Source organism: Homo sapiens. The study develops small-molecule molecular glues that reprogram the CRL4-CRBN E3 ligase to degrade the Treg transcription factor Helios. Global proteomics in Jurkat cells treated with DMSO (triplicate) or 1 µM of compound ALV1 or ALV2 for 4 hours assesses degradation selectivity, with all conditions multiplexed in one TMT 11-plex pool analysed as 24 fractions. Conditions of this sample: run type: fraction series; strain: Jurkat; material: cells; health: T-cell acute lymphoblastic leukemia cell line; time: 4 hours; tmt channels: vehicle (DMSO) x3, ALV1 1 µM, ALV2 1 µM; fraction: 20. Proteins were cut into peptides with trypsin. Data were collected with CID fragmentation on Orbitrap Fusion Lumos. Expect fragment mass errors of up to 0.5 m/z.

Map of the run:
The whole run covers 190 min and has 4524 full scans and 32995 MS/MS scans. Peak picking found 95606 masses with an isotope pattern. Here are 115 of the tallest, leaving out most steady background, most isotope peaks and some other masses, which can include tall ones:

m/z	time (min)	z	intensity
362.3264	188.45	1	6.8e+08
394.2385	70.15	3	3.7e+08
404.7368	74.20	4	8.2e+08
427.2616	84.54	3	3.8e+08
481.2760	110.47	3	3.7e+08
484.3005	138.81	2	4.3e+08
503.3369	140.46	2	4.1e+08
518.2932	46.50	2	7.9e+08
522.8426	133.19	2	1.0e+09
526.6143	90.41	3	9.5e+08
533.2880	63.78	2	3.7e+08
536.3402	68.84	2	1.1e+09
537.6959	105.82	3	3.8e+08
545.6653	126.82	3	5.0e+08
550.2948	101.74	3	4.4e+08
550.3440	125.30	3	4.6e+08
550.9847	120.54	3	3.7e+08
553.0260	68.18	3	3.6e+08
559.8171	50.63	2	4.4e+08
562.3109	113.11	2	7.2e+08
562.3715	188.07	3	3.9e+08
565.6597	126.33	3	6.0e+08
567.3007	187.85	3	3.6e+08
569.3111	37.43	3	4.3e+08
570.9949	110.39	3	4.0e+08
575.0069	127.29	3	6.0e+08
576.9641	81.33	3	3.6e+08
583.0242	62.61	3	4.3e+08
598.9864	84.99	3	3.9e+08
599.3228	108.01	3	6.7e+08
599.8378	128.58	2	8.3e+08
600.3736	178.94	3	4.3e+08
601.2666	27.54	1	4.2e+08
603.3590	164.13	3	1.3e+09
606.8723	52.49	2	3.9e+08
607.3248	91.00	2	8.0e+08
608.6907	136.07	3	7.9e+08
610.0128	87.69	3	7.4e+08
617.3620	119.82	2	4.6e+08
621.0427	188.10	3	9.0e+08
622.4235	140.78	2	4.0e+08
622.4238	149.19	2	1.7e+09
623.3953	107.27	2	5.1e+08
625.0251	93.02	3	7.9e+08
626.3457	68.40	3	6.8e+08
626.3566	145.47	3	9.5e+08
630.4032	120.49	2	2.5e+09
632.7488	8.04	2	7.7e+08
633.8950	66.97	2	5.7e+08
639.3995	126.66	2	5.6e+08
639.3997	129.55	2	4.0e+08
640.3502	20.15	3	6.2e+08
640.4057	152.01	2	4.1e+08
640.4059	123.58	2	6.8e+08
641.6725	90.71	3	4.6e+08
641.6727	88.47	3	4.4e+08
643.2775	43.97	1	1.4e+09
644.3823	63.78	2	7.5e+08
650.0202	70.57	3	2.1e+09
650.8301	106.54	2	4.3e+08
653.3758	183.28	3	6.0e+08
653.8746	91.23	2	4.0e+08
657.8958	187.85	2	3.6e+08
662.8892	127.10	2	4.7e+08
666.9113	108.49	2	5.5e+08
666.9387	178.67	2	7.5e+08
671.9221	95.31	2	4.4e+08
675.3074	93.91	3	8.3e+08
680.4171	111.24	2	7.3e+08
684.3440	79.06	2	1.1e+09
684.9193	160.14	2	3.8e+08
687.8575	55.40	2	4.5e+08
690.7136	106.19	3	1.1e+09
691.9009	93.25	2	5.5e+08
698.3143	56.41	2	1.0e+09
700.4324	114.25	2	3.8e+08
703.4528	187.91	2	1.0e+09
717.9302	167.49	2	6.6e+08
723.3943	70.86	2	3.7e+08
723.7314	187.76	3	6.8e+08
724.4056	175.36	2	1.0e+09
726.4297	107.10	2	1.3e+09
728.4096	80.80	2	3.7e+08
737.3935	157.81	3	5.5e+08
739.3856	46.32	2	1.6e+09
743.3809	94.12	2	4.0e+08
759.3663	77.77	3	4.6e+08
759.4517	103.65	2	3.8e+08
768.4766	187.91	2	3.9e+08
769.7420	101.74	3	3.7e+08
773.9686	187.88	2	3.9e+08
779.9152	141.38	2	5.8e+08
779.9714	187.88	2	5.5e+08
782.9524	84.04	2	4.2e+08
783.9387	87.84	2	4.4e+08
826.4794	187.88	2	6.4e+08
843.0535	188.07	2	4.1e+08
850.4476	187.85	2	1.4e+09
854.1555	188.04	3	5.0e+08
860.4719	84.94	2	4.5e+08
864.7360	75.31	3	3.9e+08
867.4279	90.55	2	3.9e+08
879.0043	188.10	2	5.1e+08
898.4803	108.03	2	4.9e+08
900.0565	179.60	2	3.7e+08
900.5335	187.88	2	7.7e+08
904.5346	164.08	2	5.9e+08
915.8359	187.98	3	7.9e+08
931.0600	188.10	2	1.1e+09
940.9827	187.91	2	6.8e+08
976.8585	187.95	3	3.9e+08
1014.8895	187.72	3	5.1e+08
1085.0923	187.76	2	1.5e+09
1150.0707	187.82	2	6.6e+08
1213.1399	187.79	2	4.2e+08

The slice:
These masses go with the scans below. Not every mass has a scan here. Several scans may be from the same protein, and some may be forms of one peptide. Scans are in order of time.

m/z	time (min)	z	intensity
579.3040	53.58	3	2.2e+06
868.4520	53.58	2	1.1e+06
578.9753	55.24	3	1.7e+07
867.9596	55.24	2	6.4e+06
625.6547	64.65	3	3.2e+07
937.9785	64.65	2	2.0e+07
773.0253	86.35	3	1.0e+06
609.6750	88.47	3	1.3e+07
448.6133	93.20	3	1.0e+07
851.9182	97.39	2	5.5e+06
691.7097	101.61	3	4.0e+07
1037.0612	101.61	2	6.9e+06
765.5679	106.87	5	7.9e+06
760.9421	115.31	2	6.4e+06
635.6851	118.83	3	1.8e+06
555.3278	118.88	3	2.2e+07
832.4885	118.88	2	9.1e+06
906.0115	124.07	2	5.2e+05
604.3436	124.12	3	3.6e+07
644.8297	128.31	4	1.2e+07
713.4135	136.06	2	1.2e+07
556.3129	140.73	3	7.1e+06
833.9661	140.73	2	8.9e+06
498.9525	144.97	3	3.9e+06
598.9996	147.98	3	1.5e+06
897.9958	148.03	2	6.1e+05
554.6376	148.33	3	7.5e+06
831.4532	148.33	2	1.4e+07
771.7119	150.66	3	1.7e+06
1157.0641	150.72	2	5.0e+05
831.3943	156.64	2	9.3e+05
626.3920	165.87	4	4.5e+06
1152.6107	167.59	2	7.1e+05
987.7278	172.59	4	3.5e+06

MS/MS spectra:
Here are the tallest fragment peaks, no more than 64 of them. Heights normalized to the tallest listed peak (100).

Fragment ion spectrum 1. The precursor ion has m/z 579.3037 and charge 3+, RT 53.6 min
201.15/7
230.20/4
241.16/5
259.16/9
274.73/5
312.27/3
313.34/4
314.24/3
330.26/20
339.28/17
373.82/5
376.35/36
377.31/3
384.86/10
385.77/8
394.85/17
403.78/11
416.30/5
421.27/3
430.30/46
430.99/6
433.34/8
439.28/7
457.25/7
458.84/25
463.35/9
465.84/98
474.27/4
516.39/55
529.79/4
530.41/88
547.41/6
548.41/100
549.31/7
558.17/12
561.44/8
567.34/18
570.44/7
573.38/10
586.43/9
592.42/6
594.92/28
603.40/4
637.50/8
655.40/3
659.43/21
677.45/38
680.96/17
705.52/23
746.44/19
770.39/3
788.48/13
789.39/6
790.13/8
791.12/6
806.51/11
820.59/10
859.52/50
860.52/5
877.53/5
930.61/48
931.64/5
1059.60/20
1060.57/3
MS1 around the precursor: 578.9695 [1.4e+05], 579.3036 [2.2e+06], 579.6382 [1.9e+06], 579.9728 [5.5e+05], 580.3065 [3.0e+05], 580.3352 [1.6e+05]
Candidates:
* [TMT6plex]-QVEC[Carbamidomethyl]LAEEN[Deamidated]GK[TMT6plex]	99%
From: Kinesin-like protein KIF15 (KIF15, Q9NS87)
Marked peaks:
376.35	y1
433.34	y2
548.41	y3
274.73	y3(2+)
677.45	y4
339.28	y4(2+)
806.51	y5
403.78	y5(2+)
877.53	y6
586.43	b3
746.44	b4
859.52	b5
430.30	b5(2+)
930.61	b6
465.84	b6(2+)
1059.60	b7
594.92	b8(2+)
416.30	y2-17
659.43	y4-18
788.48	y5-18
394.85	y5-18(2+)
421.27	b5-18(2+)
330.26	a1
530.41	b7(2+) or y3-18
680.96	b10(2+) or y10-18(2+)
573.38	p-18(3+)
377.31	y1 13C
549.31	y3 13C
789.39	y5-18 13C
931.64	b6 13C
1060.57	b7 13C

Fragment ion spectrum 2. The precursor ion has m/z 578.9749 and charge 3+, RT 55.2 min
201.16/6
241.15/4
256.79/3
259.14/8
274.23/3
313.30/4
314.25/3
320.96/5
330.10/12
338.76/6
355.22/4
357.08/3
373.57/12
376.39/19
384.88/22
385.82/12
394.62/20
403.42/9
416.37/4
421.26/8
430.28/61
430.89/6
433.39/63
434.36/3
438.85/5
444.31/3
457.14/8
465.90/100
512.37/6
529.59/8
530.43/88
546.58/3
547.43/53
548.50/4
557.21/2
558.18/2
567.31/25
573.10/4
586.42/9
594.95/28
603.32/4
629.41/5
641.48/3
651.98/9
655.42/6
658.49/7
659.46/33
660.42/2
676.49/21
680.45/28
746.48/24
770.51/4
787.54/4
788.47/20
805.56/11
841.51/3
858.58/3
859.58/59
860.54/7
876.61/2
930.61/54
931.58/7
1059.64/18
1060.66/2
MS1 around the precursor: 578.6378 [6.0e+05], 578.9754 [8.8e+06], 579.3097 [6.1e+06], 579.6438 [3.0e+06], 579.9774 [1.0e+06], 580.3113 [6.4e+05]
Compared with scan 1, the neutral mass is about 0.99 Da lighter. Shared peaks include scan 1's b6, b6(2+), b7, b8(2+), y1, y2, y3(2+) and y5(2+).
Candidates:
* [TMT6plex]-QVEC[Carbamidomethyl]LAEENGK[TMT6plex]	99%
From: Kinesin-like protein KIF15 (KIF15, Q9NS87)
Marked peaks:
376.39	y1
433.39	y2
547.43	y3
274.23	y3(2+)
676.49	y4
338.76	y4(2+)
805.56	y5
403.42	y5(2+)
876.61	y6
438.85	y6(2+)
586.42	b3
746.48	b4
859.58	b5
430.28	b5(2+)
930.61	b6
465.90	b6(2+)
1059.64	b7
530.43	b7(2+)
594.95	b8(2+)
651.98	b9(2+)
416.37	y2-17
658.49	y4-18
659.46	y4-17
787.54	y5-18
788.47	y5-17
858.58	y6-18
841.51	b5-18
457.14	b6-18(2+)
680.45	b10(2+) or y10-18(2+)
434.36	y2 13C
548.50	y3 13C
660.42	y4-17 13C
860.54	b5 13C
931.58	b6 13C
1060.66	b7 13C

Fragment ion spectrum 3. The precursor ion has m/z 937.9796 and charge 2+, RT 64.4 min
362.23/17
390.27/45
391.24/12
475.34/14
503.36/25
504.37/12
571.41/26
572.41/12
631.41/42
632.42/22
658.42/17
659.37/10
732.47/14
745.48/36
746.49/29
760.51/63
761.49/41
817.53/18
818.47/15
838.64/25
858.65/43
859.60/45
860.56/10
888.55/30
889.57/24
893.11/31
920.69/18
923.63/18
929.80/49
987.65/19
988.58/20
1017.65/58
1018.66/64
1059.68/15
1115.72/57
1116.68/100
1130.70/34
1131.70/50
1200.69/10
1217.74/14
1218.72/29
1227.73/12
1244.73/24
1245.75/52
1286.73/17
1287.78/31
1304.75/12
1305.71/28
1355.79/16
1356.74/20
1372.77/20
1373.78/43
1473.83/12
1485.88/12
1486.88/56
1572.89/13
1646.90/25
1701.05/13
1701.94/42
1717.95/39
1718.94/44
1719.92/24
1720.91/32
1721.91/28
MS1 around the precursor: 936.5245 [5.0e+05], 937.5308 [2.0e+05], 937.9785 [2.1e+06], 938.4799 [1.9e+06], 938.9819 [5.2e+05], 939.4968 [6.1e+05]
Candidates:
* [TMT6plex]-C[Carbamidomethyl]LQEGAEISSPAVER	99%
From: Zinc phosphodiesterase ELAC protein 2 (ELAC2, Q9BQ52)
Marked peaks:
571.41	y5
658.42	y6
745.48	y7
858.65	y8
987.65	y9
1115.72	y11
1244.73	y12
1372.77	y13
1485.88	y14
390.27	b1
503.36	b2
631.41	b3
760.51	b4
817.53	b5
888.55	b6
1017.65	b7
1130.70	b8
1217.74	b9
1304.75	b10
1701.05	b14
1227.73	y12-17
1355.79	y13-17
1200.69	b9-17
1286.73	b10-18
362.23	a1
475.34	a2
732.47	a4
391.24	b1 13C
572.41	y5 13C
632.42	b3 13C

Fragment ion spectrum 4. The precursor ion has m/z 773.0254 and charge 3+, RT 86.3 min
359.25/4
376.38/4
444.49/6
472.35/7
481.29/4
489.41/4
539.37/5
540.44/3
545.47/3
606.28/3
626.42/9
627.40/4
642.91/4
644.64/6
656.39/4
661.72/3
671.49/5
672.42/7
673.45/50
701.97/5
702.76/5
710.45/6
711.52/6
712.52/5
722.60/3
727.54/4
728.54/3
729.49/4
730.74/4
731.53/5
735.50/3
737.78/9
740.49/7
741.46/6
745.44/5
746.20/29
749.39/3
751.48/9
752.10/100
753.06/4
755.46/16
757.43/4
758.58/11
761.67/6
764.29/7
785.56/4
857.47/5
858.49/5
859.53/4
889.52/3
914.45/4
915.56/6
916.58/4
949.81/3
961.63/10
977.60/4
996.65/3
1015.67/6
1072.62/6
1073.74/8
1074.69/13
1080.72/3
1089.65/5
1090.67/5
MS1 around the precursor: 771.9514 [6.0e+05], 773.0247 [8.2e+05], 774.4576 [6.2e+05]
Candidates:
* [TMT6plex]-TFTMM[Oxidation]GPSESDNFSHNLR at M+1	30%
* [TMT6plex]-TFTM[Oxidation]MGPSESDNFSHNLR at M+1	5%
The doubt is over which residue is modified.
From: Kinesin-like protein KIF15 (KIF15, Q9NS87), if the peptide is right
Marked peaks for the leading candidate:
539.37	y4
626.42	y5
1089.65	y9
710.45	b4
857.47	b5
914.45	b6
755.46	y6-18
627.40	y5 13C

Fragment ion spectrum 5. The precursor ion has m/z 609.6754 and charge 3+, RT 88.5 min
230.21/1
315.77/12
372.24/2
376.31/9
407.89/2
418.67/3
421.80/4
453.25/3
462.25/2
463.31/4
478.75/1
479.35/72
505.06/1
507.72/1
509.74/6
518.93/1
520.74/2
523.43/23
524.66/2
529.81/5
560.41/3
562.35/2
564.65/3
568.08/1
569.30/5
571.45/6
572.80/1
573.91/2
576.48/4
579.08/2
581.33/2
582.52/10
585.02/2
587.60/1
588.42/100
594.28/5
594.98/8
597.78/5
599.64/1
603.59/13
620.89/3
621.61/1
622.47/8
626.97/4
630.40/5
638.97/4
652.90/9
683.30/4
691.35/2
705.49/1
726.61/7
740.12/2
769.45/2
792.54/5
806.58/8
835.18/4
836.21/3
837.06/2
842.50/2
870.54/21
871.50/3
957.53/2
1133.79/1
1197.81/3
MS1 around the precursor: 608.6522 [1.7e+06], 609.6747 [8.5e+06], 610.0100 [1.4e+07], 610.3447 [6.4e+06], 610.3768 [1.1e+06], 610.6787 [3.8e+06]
Candidates:
* [TMT6plex]-REDIVDTM[Oxidation]VFK[TMT6plex]	99%
From: Ataxin-2-like protein (ATXN2L, Q8WWM7)
Marked peaks:
376.31	y1
523.43	y2
622.47	y3
870.54	y5
1197.81	y8
630.40	b3
315.77	b3(2+)
372.24	b4(2+)
842.50	b5
421.80	b5(2+)
957.53	b6
479.35	b6(2+)
529.81	b7(2+)
603.59	b8(2+)
652.90	b9(2+)
726.61	b10(2+)
871.50	y5 13C

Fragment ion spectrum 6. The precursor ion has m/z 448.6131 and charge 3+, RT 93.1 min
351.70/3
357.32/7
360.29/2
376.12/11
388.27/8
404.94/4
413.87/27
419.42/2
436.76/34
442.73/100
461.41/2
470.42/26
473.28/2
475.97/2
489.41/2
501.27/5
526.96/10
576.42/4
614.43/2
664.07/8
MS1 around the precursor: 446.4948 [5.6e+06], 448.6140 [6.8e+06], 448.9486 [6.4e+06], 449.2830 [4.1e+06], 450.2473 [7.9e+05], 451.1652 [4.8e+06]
Candidates:
* QYLLLHSLK[TMT6plex]	99%
From: Cullin-associated NEDD8-dissociated protein 1 (CAND1, Q86VP6)
Marked peaks:
376.12	y1
489.41	y2
576.42	y3
357.32	y4(2+)
413.87	y5(2+)
470.42	y6(2+)
526.96	y7(2+)
351.70	y7(3+)
388.27	b3-17
501.27	b4-17
419.42	b7-18(2+)
442.73	p-18(3+)

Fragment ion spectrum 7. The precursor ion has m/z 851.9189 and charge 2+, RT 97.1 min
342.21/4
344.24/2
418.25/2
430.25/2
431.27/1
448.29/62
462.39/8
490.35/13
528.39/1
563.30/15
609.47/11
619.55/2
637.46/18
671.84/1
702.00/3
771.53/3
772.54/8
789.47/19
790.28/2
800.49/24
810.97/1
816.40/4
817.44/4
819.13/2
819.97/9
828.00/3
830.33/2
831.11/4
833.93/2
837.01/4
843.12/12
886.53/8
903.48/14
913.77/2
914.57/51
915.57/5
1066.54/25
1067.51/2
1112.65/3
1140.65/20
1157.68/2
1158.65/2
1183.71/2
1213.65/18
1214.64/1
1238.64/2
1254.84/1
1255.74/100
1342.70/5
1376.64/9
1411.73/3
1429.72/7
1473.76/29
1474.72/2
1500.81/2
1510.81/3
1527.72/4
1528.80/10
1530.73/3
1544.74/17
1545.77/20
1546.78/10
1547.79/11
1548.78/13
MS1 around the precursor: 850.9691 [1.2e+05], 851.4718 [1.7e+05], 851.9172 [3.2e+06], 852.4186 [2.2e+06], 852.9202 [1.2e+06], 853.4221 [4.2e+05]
Candidates:
* [TMT6plex]-PYFYNPEDSSVR	99%
From: Rho GTPase-activating protein 27 (ARHGAP27, Q6ZUM4)
Marked peaks:
448.29	y4
563.30	y5
789.47	y7
903.48	y8
1066.54	y9
1213.65	y10
1376.64	y11
490.35	b2
637.46	b3
800.49	b4
914.57	b5
1140.65	b7
1255.74	b8
1342.70	b9
1429.72	b10
1528.80	b11
430.25	y4-18
771.53	y7-18
1238.64	b8-17
1411.73	b10-18
1510.81	b11-18
462.39	a2
609.47	a3
772.54	a4
1112.65	a7
843.12	p-18(2+)
790.28	y7 13C
915.57	b5 13C
1067.51	y9 13C
1214.64	y10 13C

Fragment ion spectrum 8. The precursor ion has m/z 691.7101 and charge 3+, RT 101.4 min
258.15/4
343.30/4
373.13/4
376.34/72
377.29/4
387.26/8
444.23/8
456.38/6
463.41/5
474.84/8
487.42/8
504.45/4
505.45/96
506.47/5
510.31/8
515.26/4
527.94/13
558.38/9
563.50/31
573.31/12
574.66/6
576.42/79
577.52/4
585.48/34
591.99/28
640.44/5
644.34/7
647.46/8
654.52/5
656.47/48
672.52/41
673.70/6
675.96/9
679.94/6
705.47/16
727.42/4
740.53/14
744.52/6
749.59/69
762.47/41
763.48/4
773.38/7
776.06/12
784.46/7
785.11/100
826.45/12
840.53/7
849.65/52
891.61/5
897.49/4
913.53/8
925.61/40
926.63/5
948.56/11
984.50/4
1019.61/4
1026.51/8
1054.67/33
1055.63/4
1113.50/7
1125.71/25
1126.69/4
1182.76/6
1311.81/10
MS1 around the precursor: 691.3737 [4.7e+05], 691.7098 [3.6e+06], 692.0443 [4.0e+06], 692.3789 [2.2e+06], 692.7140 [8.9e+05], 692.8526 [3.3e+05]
Candidates:
* [TMT6plex]-LLESPGVEAGEGEAEK[TMT6plex]	99%
From: Phostensin (PPP1R18, Q6NYC8)
Marked peaks:
376.34	y1
505.45	y2
576.42	y3
705.47	y4
762.47	y5
891.61	y6
948.56	y7
474.84	y7(2+)
1019.61	y8
510.31	y8(2+)
343.30	b1
456.38	b2
585.48	b3
672.52	b4
826.45	b6
925.61	b7
1054.67	b8
527.94	b8(2+)
1125.71	b9
563.50	b9(2+)
1182.76	b10
591.99	b10(2+)
1311.81	b11
656.47	b11(2+)
749.59	b13(2+)
785.11	b14(2+)
849.65	b15(2+)
487.42	y2-18
558.38	y3-18
744.52	y5-18
654.52	b4-18
647.46	b11-18(2+)
675.96	b12-18(2+)
740.53	b13-18(2+)
776.06	b14-18(2+)
840.53	b15-18(2+)
377.29	y1 13C
506.47	y2 13C
577.52	y3 13C
673.70	b4 13C
763.48	y5 13C
926.63	b7 13C
1055.63	b8 13C
1126.69	b9 13C

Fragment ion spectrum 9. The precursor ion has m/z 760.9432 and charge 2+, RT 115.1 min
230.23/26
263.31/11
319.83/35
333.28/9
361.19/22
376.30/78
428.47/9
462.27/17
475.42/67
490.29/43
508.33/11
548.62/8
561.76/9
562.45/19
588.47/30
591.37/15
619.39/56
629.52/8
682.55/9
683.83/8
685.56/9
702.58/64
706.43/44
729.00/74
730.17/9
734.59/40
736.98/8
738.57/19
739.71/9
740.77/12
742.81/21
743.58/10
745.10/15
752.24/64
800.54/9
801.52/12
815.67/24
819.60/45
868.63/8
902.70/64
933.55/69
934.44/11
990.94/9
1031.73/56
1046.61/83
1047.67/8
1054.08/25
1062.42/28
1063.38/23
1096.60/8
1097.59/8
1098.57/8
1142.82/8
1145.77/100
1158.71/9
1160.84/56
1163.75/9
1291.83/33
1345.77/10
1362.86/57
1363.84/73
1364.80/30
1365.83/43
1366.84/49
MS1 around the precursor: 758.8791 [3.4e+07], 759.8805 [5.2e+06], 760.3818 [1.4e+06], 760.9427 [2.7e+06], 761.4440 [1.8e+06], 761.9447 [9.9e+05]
Candidates:
* [TMT6plex]-MEESLNIVK[TMT6plex]	99%
From: Vacuolar fusion protein CCZ1 homolog (CCZ1, P86791)
Marked peaks:
376.30	y1
475.42	y2
588.47	y3
702.58	y4
815.67	y5
902.70	y6
1031.73	y7
1160.84	y8
361.19	b1
490.29	b2
619.39	b3
706.43	b4
819.60	b5
933.55	b6
1046.61	b7
1145.77	b8
685.56	y4-17
1142.82	y8-18
801.52	b5-18
333.28	a1
462.27	a2
591.37	a3
752.24	p-18(2+)
934.44	b6 13C
1047.67	b7 13C

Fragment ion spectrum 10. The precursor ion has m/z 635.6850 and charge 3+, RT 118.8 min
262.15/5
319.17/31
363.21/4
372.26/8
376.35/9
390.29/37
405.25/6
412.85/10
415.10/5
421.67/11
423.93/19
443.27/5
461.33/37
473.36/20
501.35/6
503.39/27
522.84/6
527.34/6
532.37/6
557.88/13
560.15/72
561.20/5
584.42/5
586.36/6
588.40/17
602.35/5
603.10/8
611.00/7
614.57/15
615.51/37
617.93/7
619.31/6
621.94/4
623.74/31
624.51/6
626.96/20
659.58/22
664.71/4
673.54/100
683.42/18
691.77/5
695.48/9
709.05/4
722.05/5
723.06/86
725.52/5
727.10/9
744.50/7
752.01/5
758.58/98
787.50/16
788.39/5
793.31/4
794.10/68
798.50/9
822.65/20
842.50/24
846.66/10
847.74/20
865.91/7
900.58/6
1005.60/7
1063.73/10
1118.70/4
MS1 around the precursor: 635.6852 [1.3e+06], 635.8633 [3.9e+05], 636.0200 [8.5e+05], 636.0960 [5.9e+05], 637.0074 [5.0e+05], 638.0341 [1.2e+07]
Candidates:
* [TMT6plex]-SGGPNTVYLQVVAAGSR	99%
From: Zinc phosphodiesterase ELAC protein 2 (ELAC2, Q9BQ52)
Marked peaks:
262.15	y2
319.17	y3
390.29	y4
461.33	y5
659.58	y7
787.50	y8
900.58	y9
1063.73	y10
532.37	y10(2+)
842.50	b7
1005.60	b8
503.39	b8(2+)
1118.70	b9
560.15	b9(2+)
623.74	b10(2+)
673.54	b11(2+)
723.06	b12(2+)
758.58	b13(2+)
794.10	b14(2+)
822.65	b15(2+)
443.27	y5-18
725.52	b6-18
372.26	y4-18 or b6(2+)
788.39	y8 13C

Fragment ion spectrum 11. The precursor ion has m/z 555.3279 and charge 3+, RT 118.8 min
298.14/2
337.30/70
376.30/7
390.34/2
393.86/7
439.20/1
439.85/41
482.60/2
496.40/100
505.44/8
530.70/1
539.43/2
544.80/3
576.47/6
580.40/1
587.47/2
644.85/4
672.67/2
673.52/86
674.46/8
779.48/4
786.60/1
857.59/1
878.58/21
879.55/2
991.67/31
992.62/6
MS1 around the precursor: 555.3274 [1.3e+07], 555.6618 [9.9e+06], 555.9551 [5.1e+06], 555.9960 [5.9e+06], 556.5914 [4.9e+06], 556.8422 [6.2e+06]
Candidates:
* [TMT6plex]-DTVYAVIPAEK[TMT6plex]	99%
From: ATP synthase mitochondrial F1 complex assembly factor 1 (ATPAF1, Q5TC12)
Marked peaks:
376.30	y1
505.44	y2
576.47	y3
673.52	y4
337.30	y4(2+)
786.60	y5
393.86	y5(2+)
779.48	b5
390.34	b5(2+)
878.58	b6
439.85	b6(2+)
991.67	b7
496.40	b7(2+)
544.80	b8(2+)
644.85	b10(2+)
674.46	y4 13C
879.55	b6 13C
992.62	b7 13C

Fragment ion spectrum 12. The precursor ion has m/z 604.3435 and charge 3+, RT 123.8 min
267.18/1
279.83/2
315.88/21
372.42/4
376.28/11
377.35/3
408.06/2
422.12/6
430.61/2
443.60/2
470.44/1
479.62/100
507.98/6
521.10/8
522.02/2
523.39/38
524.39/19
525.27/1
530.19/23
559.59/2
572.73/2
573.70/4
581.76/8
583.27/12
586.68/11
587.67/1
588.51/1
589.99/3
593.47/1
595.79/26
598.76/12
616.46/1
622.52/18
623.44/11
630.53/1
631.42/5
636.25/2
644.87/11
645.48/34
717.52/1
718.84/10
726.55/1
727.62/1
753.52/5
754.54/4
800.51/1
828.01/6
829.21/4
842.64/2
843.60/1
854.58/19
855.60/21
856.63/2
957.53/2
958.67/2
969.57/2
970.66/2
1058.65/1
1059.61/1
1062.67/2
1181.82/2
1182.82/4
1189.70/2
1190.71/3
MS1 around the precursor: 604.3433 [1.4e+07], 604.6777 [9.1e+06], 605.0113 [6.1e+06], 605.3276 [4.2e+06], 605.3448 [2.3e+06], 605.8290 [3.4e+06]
Compared with scan 5, the neutral mass is about 16.00 Da lighter. The peaks in common include that scan's b3(2+), b4(2+), b6, b6(2+), b7(2+), y1, y2 and y3. Shifted by that mass, divided by the ion's charge: scan 5's b8(2+) to 595.79, b9(2+) to 644.87, b10(2+) to 718.84, y5 to 854.58, y8 to 1181.82.
Candidates:
* [TMT6plex]-REDIVDTMVFK[TMT6plex]	99%
From: Ataxin-2-like protein (ATXN2L, Q8WWM7)
Marked peaks:
376.28	y1
523.39	y2
622.52	y3
753.52	y4
854.58	y5
969.57	y6
1181.82	y8
315.88	b3(2+)
372.42	b4(2+)
957.53	b6
479.62	b6(2+)
1058.65	b7
530.19	b7(2+)
1189.70	b8
595.79	b8(2+)
644.87	b9(2+)
718.84	b10(2+)
521.10	b7-18(2+)
586.68	b8-18(2+) or b8-17(2+)
598.76	p-18(3+)

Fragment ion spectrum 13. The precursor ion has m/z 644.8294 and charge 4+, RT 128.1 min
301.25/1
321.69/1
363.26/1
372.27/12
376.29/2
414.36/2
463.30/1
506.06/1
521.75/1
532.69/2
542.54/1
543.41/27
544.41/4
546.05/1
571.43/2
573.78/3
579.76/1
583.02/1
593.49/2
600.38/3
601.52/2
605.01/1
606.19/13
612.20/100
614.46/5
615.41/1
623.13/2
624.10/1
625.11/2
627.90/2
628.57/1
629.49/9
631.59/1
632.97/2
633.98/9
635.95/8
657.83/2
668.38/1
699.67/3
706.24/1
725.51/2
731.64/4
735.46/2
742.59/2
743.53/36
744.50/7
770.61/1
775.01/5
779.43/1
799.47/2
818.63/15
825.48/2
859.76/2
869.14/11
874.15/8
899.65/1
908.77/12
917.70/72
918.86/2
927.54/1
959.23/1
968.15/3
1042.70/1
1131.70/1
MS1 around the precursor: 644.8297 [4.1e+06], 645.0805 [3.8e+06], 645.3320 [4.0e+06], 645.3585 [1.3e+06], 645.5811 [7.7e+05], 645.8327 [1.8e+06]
Candidates:
* [TMT6plex]-ALEVTPTSSFLHHQMGLC[Carbamidomethyl]YR	99%
From: Interferon-induced protein with tetratricopeptide repeats 5 (IFIT5, Q13325)
Marked peaks:
799.47	y6
657.83	y10(2+)
731.64	y11(2+)
775.01	y12(2+)
818.63	y13(2+)
869.14	y14(2+)
917.70	y15(2+)
612.20	y15(3+)
968.15	y16(2+)
414.36	b2
543.41	b3
743.53	b5
372.27	b5(2+)
606.19	y15-18(3+)
725.51	b5-18
614.46	a4
908.77	y15-18(2+) or y15-17(2+)
544.41	b3 13C
744.50	b5 13C

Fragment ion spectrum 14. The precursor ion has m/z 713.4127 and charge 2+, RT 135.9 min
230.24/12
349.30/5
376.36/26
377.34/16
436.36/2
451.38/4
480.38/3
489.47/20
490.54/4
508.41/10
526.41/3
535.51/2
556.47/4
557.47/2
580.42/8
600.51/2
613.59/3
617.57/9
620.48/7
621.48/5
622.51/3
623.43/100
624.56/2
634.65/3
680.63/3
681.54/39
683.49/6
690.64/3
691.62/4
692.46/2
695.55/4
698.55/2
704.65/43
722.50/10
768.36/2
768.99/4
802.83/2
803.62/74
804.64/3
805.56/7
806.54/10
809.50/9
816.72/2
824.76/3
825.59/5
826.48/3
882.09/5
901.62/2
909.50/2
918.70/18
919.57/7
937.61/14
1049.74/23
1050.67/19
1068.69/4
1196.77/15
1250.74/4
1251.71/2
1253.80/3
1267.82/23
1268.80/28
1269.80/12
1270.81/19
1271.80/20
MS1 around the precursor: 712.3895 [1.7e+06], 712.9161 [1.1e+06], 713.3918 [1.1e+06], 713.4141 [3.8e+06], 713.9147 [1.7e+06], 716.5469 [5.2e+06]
Candidates:
* [TMT6plex]-FMDVSQLK[TMT6plex]	99%
From: Zinc finger and BTB domain-containing protein 24 (ZBTB24, O43167)
Marked peaks:
376.36	y1
489.47	y2
617.57	y3
803.62	y5
918.70	y6
1049.74	y7
377.34	b1
508.41	b2
623.43	b3
722.50	b4
809.50	b5
937.61	b6
1050.67	b7
600.51	y3-17
901.62	y6-17
349.30	a1
480.38	a2
490.54	y2 13C
624.56	b3 13C
804.64	y5 13C

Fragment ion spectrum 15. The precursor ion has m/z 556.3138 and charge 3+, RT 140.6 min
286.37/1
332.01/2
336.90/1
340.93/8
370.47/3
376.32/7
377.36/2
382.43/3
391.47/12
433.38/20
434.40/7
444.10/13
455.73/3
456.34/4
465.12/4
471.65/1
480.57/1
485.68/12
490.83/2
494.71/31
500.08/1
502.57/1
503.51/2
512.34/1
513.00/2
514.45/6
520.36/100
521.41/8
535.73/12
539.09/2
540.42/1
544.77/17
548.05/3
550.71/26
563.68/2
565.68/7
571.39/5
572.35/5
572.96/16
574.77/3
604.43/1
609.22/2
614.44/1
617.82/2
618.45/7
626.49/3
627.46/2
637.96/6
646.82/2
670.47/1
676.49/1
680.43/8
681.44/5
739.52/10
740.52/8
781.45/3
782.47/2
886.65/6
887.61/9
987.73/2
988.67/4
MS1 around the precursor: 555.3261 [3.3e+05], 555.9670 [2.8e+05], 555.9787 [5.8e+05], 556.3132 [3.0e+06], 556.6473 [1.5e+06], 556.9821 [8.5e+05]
Candidates:
* [TMT6plex]-IGPELFTC[Carbamidomethyl]SGK[TMT6plex]	99%
From: DNA topoisomerase 3-beta-1 (TOP3B, O95985)
Marked peaks:
376.32	y1
433.38	y2
520.36	y3
680.43	y4
340.93	y4(2+)
781.45	y5
391.47	y5(2+)
626.49	b4
739.52	b5
370.47	b5(2+)
886.65	b6
444.10	b6(2+)
987.73	b7
494.71	b7(2+)
617.82	b9(2+)
550.71	p-18(3+)
377.36	y1 13C
434.40	y2 13C

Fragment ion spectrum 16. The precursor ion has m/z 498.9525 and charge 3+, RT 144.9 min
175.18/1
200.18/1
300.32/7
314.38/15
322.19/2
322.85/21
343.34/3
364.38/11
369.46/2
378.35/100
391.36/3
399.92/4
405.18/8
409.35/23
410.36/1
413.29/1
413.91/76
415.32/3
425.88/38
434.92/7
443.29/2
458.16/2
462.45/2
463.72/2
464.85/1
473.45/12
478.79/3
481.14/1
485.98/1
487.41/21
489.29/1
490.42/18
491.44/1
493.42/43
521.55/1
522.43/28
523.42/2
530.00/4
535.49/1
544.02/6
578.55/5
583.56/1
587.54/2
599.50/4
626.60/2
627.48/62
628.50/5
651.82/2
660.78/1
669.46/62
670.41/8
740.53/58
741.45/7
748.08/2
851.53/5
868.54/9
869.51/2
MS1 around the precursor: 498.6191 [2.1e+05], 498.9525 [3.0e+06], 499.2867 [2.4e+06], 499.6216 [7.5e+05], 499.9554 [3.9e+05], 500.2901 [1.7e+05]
Candidates:
* [TMT6plex]-LFHQAFISFR	99%
From: ATP-dependent RNA helicase SUPV3L1, mitochondrial (SUPV3L1, Q8IYB8)
Marked peaks:
409.35	y3
522.43	y4
669.46	y5
740.53	y6
868.54	y7
434.92	y7(2+)
343.34	b1
490.42	b2
627.48	b3
314.38	b3(2+)
378.35	b4(2+)
413.91	b5(2+)
487.41	b6(2+)
544.02	b7(2+)
587.54	b8(2+)
391.36	y3-18
851.53	y7-17
425.88	y7-18(2+)
578.55	b8-18(2+)
599.50	a3
405.18	b5-18(2+) or b5-17(2+)
493.42	p-18(3+)
410.36	y3 13C
491.44	b2 13C
523.42	y4 13C
628.50	b3 13C
670.41	y5 13C
741.45	y6 13C
869.51	y7 13C

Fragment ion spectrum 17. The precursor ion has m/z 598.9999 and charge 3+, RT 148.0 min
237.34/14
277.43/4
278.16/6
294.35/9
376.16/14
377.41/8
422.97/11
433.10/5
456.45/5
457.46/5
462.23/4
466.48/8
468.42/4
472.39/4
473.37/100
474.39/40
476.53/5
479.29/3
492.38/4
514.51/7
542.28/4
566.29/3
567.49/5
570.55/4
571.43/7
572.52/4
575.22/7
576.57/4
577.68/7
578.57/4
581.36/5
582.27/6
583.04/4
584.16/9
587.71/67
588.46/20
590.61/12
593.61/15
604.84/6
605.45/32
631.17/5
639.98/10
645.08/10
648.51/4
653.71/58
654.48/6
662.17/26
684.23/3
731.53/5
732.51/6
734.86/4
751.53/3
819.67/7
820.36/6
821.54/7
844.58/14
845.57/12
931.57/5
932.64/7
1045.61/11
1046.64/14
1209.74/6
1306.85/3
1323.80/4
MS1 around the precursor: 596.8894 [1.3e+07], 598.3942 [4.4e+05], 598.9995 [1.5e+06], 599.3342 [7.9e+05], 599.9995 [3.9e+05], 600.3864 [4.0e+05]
Candidates:
* [TMT6plex]-ILDC[Carbamidomethyl]LSNYNPK[TMT6plex]	99%
From: AP-2 complex subunit beta (AP2B1, P63010)
Marked peaks:
473.37	y2
237.34	y2(2+)
294.35	y3(2+)
476.53	y6(2+)
571.43	b3
731.53	b4
844.58	b5
422.97	b5(2+)
931.57	b6
466.48	b6(2+)
1045.61	b7
662.17	b9(2+)
732.51	y4-18
1046.64	y7-18
376.16	y1 or y4(2+)
474.39	y2 13C

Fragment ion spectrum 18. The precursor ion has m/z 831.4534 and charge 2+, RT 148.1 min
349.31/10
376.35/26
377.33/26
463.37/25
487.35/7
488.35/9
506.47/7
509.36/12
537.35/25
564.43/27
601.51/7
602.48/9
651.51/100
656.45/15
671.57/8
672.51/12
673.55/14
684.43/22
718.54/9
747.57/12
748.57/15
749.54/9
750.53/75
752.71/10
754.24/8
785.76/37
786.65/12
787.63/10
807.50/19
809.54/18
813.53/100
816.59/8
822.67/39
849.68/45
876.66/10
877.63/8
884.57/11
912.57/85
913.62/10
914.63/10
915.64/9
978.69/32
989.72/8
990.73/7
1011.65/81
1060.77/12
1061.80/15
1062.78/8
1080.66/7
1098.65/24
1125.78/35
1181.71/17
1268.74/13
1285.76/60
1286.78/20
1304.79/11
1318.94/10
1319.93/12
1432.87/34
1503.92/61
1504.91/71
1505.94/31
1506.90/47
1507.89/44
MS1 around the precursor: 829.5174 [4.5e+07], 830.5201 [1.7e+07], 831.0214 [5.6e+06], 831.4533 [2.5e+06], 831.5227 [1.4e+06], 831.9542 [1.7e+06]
Candidates:
* [TMT6plex]-FC[Carbamidomethyl]FEVVSTSK[TMT6plex]	99%
From: Arf-GAP with coiled-coil, ANK repeat and PH domain-containing protein 1 (ACAP1, Q15027)
Marked peaks:
376.35	y1
463.37	y2
564.43	y3
651.51	y4
750.53	y5
849.68	y6
978.69	y7
1125.78	y8
1285.76	y9
377.33	b1
537.35	b2
684.43	b3
813.53	b4
912.57	b5
1011.65	b6
1098.65	b7
1080.66	b7-18
1181.71	b8-18
349.31	a1
509.36	a2
656.45	a3
884.57	a5
1268.74	b9-18 or y9-17
822.67	p-18(2+)
913.62	b5 13C

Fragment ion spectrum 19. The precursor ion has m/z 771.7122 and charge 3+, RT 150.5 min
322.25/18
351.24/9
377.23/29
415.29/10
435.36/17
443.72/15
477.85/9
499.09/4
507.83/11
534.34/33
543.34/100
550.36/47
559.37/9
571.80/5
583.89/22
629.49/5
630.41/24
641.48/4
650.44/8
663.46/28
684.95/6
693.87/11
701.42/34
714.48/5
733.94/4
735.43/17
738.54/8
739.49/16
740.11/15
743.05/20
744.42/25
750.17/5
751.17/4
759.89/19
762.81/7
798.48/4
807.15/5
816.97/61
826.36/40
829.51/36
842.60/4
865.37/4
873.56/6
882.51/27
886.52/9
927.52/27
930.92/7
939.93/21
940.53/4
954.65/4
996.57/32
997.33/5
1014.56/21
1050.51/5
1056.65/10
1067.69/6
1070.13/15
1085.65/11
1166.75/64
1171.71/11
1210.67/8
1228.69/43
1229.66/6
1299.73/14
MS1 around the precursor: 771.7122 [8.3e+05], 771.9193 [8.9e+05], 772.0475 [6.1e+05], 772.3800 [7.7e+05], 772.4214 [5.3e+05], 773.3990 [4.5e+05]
Candidates:
* [TMT6plex]-EAEAAQGQAGDETYLDIFR	99%
From: Arf-GAP with coiled-coil, ANK repeat and PH domain-containing protein 1 (ACAP1, Q15027)
Marked peaks:
322.25	y2
435.36	y3
550.36	y4
663.46	y5
927.52	y7
1056.65	y8
1171.71	y9
1228.69	y10
1299.73	y11
650.44	y11(2+)
714.48	y12(2+)
743.05	y13(2+)
807.15	y14(2+)
842.60	y15(2+)
559.37	b3
630.41	b4
701.42	b5
351.24	b5(2+)
829.51	b6
415.29	b6(2+)
886.52	b7
1014.56	b8
507.83	b8(2+)
1085.65	b9
543.34	b9(2+)
571.80	b10(2+)
629.49	b11(2+)
693.87	b12(2+)
744.42	b13(2+)
882.51	b15(2+)
939.93	b16(2+)
1070.13	b18(2+)
1210.67	y10-18
641.48	y11-18(2+)
733.94	y13-18(2+)
1067.69	b9-18
534.34	b9-18(2+)
684.95	b12-18(2+)
735.43	b13-18(2+)
816.97	b14-18(2+)
873.56	b15-18(2+)
930.92	b16-18(2+)
826.36	y6 or b14(2+)
996.57	b17(2+) or b8-18
1229.66	y10 13C

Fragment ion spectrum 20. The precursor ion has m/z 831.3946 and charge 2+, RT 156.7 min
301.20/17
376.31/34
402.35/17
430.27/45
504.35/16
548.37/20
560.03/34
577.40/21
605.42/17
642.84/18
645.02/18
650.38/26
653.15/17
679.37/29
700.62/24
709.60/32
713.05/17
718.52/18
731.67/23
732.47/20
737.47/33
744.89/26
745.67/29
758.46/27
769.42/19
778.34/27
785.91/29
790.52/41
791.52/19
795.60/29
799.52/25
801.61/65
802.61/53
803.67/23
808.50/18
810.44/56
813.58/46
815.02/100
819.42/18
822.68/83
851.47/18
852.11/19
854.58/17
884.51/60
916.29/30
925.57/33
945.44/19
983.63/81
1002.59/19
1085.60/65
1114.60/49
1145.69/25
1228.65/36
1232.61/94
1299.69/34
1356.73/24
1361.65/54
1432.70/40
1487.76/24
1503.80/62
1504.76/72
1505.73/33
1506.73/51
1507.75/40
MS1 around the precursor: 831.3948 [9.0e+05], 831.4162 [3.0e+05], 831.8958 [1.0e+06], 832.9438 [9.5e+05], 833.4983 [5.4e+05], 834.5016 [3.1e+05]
Candidates:
* [TMT6plex]-AEFC[Carbamidomethyl]FVMNAGMR	99%
From: Pleckstrin homology domain-containing family A member 1 (PLEKHA1, Q9HB21)
Marked peaks:
548.37	y5
679.37	y6
778.34	y7
925.57	y8
1085.60	y9
1232.61	y10
1361.65	y11
301.20	b1
430.27	b2
577.40	b3
737.47	b4
884.51	b5
983.63	b6
1114.60	b7
1228.65	b8
1299.69	b9
1356.73	b10
1487.76	b11
402.35	a2
822.68	p-18(2+)

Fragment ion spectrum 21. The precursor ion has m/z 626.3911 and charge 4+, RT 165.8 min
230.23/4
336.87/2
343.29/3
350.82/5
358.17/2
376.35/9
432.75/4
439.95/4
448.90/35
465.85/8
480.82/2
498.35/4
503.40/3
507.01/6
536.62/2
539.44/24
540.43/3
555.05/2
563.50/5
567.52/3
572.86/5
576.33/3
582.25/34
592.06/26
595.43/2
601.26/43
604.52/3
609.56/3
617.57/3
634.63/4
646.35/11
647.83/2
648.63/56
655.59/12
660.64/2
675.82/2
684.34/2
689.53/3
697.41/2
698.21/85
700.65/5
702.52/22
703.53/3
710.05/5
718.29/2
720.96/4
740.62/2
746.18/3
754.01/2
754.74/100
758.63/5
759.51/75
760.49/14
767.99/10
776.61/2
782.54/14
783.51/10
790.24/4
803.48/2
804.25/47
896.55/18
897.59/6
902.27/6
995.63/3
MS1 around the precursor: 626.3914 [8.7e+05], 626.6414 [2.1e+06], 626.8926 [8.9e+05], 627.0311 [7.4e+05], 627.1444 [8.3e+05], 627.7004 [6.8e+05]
Candidates:
* [TMT6plex]-LK[TMT6plex]PTNLGIVLVHGYYK[TMT6plex]	99%
From: DNA topoisomerase 3-beta-1 (TOP3B, O95985)
Marked peaks:
376.35	y1
539.44	y2
702.52	y3
759.51	y4
896.55	y5
448.90	y5(2+)
995.63	y6
604.52	y8(2+)
902.27	y14(2+)
343.29	b1
700.65	b2
350.82	b2(2+)
592.06	b7(2+)
648.63	b8(2+)
698.21	b9(2+)
754.74	b10(2+)
804.25	b11(2+)
582.25	b12(3+)
601.26	b13(3+)
655.59	b14(3+)
540.43	y2 13C
703.53	y3 13C
760.49	y4 13C
897.59	y5 13C

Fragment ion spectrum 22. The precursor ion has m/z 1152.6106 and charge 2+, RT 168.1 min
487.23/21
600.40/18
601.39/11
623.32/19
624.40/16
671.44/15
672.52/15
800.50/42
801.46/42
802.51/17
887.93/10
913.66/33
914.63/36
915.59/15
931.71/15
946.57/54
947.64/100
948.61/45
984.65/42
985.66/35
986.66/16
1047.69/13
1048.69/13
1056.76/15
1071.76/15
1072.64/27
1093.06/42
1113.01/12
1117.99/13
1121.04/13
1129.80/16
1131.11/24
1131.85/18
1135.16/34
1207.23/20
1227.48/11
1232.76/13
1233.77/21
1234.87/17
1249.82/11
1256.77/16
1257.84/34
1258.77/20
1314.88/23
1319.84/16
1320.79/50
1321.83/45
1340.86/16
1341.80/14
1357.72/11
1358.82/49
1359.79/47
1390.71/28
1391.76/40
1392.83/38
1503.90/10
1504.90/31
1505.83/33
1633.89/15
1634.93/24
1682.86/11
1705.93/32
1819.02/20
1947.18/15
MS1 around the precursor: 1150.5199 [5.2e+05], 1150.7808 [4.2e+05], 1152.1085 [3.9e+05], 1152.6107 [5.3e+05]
Candidates:
* [TMT6plex]-EQLAELASGQTPPESFLTR at M+1	95%
From: Kinesin-like protein KIF15 (KIF15, Q9NS87)
Marked peaks:
623.32	y5
946.57	y8
1047.69	y9
1232.76	y11
1319.84	y12
1390.71	y13
1503.90	y14
487.23	b2
600.40	b3
671.44	b4
800.50	b5
913.66	b6
984.65	b7
1071.76	b8
1256.77	b10
1357.72	b11

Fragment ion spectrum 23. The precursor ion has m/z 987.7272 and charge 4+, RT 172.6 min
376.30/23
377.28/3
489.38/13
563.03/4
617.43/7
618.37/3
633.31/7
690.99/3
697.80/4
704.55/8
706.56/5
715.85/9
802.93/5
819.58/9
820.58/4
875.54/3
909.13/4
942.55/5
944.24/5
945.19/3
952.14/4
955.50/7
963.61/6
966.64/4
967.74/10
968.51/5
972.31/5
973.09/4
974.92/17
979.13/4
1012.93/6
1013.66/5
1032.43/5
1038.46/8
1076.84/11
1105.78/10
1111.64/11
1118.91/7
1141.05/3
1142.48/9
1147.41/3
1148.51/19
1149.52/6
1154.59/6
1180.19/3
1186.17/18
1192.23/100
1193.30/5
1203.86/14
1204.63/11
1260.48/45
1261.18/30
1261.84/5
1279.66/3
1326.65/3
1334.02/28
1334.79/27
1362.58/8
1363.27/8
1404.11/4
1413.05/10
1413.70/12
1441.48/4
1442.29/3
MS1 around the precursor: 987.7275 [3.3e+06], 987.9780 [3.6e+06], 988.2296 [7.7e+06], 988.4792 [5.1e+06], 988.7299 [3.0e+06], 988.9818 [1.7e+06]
Candidates:
* [TMT6plex]-VTDETSGC[Carbamidomethyl]SLTC[Carbamidomethyl]AQFHPDGLIFGTGTM[Oxidation]DSQIK[TMT6plex]	99%
From: Pre-mRNA-processing factor 19 (PRPF19, Q9UMS4)
Marked peaks:
376.30	y1
489.38	y2
617.43	y3
704.55	y4
819.58	y5
966.64	y6
563.03	y8(2+)
715.85	y11(2+)
1279.66	b10
1203.86	b20(2+)
1260.48	b21(2+)
1334.02	b22(2+)
1413.05	b24(2+)
1441.48	b25(2+)
1148.51	b9-18
1362.58	b23(2+) or b11-18
377.28	y1 13C
618.37	y3 13C
820.58	y5 13C
1149.52	b9-18 13C

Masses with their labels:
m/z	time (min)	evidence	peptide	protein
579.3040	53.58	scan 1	[TMT6plex]-QVEC[Carbamidomethyl]LAEEN[Deamidated]GK[TMT6plex]	KIF15
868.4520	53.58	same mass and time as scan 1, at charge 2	[TMT6plex]-QVEC[Carbamidomethyl]LAEEN[Deamidated]GK[TMT6plex]	KIF15
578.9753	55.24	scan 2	[TMT6plex]-QVEC[Carbamidomethyl]LAEENGK[TMT6plex]	KIF15
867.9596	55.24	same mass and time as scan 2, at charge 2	[TMT6plex]-QVEC[Carbamidomethyl]LAEENGK[TMT6plex]	KIF15
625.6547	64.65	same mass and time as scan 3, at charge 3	[TMT6plex]-C[Carbamidomethyl]LQEGAEISSPAVER	ELAC2
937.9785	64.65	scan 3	[TMT6plex]-C[Carbamidomethyl]LQEGAEISSPAVER	ELAC2
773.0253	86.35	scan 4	[TMT6plex]-TFTMM[Oxidation]GPSESDNFSHNLR at M+1 (only a guess)	KIF15, if the peptide is right
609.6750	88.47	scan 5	[TMT6plex]-REDIVDTM[Oxidation]VFK[TMT6plex]	ATXN2L
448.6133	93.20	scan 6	QYLLLHSLK[TMT6plex]	CAND1
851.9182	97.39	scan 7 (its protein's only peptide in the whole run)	[TMT6plex]-PYFYNPEDSSVR	ARHGAP27 (rests on one peptide)
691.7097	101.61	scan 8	[TMT6plex]-LLESPGVEAGEGEAEK[TMT6plex]	PPP1R18
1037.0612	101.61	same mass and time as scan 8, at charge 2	[TMT6plex]-LLESPGVEAGEGEAEK[TMT6plex]	PPP1R18
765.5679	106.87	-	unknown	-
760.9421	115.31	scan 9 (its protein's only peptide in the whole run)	[TMT6plex]-MEESLNIVK[TMT6plex]	CCZ1 (rests on one peptide)
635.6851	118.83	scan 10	[TMT6plex]-SGGPNTVYLQVVAAGSR	ELAC2
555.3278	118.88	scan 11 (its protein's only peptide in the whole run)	[TMT6plex]-DTVYAVIPAEK[TMT6plex]	ATPAF1 (rests on one peptide)
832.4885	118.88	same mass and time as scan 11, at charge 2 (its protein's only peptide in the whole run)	[TMT6plex]-DTVYAVIPAEK[TMT6plex]	ATPAF1 (rests on one peptide)
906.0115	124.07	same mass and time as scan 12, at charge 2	[TMT6plex]-REDIVDTMVFK[TMT6plex]	ATXN2L
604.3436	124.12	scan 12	[TMT6plex]-REDIVDTMVFK[TMT6plex]	ATXN2L
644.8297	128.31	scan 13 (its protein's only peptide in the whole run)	[TMT6plex]-ALEVTPTSSFLHHQMGLC[Carbamidomethyl]YR	IFIT5 (rests on one peptide)
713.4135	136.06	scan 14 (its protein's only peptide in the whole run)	[TMT6plex]-FMDVSQLK[TMT6plex]	ZBTB24 (rests on one peptide)
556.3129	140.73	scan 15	[TMT6plex]-IGPELFTC[Carbamidomethyl]SGK[TMT6plex]	TOP3B
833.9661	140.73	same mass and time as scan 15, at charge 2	[TMT6plex]-IGPELFTC[Carbamidomethyl]SGK[TMT6plex]	TOP3B
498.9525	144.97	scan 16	[TMT6plex]-LFHQAFISFR	SUPV3L1
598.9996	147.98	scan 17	[TMT6plex]-ILDC[Carbamidomethyl]LSNYNPK[TMT6plex]	AP2B1
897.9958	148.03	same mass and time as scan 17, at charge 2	[TMT6plex]-ILDC[Carbamidomethyl]LSNYNPK[TMT6plex]	AP2B1
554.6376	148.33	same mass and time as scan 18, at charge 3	[TMT6plex]-FC[Carbamidomethyl]FEVVSTSK[TMT6plex]	ACAP1
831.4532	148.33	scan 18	[TMT6plex]-FC[Carbamidomethyl]FEVVSTSK[TMT6plex]	ACAP1
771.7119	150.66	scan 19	[TMT6plex]-EAEAAQGQAGDETYLDIFR	ACAP1
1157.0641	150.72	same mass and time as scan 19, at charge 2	[TMT6plex]-EAEAAQGQAGDETYLDIFR	ACAP1
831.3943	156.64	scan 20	[TMT6plex]-AEFC[Carbamidomethyl]FVMNAGMR	PLEKHA1
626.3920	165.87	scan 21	[TMT6plex]-LK[TMT6plex]PTNLGIVLVHGYYK[TMT6plex]	TOP3B
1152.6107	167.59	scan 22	[TMT6plex]-EQLAELASGQTPPESFLTR at M+1	KIF15
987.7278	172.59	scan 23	[TMT6plex]-VTDETSGC[Carbamidomethyl]SLTC[Carbamidomethyl]AQFHPDGLIFGTGTM[Oxidation]DSQIK[TMT6plex]	PRPF19

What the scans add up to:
- Scans 1, 2 and 22: 2 peptides of Kinesin-like protein KIF15 (KIF15, Q9NS87). These scans cover residues 389-407 and 1332-1342 of its 1388 residues. Scan 4 may belong here too.
- Scans 3 and 10: 2 peptides of Zinc phosphodiesterase ELAC protein 2 (ELAC2, Q9BQ52). These scans cover residues 52-68 and 609-623 of its 826 residues.
- Scans 15 and 21: 2 peptides of DNA topoisomerase 3-beta-1 (TOP3B, O95985). These scans cover residues 435-445 and 535-550 of its 862 residues.
- Scans 18 and 19: 2 peptides of Arf-GAP with coiled-coil, ANK repeat and PH domain-containing protein 1 (ACAP1, Q15027). These scans cover residues 327-336 and 699-717 of its 740 residues.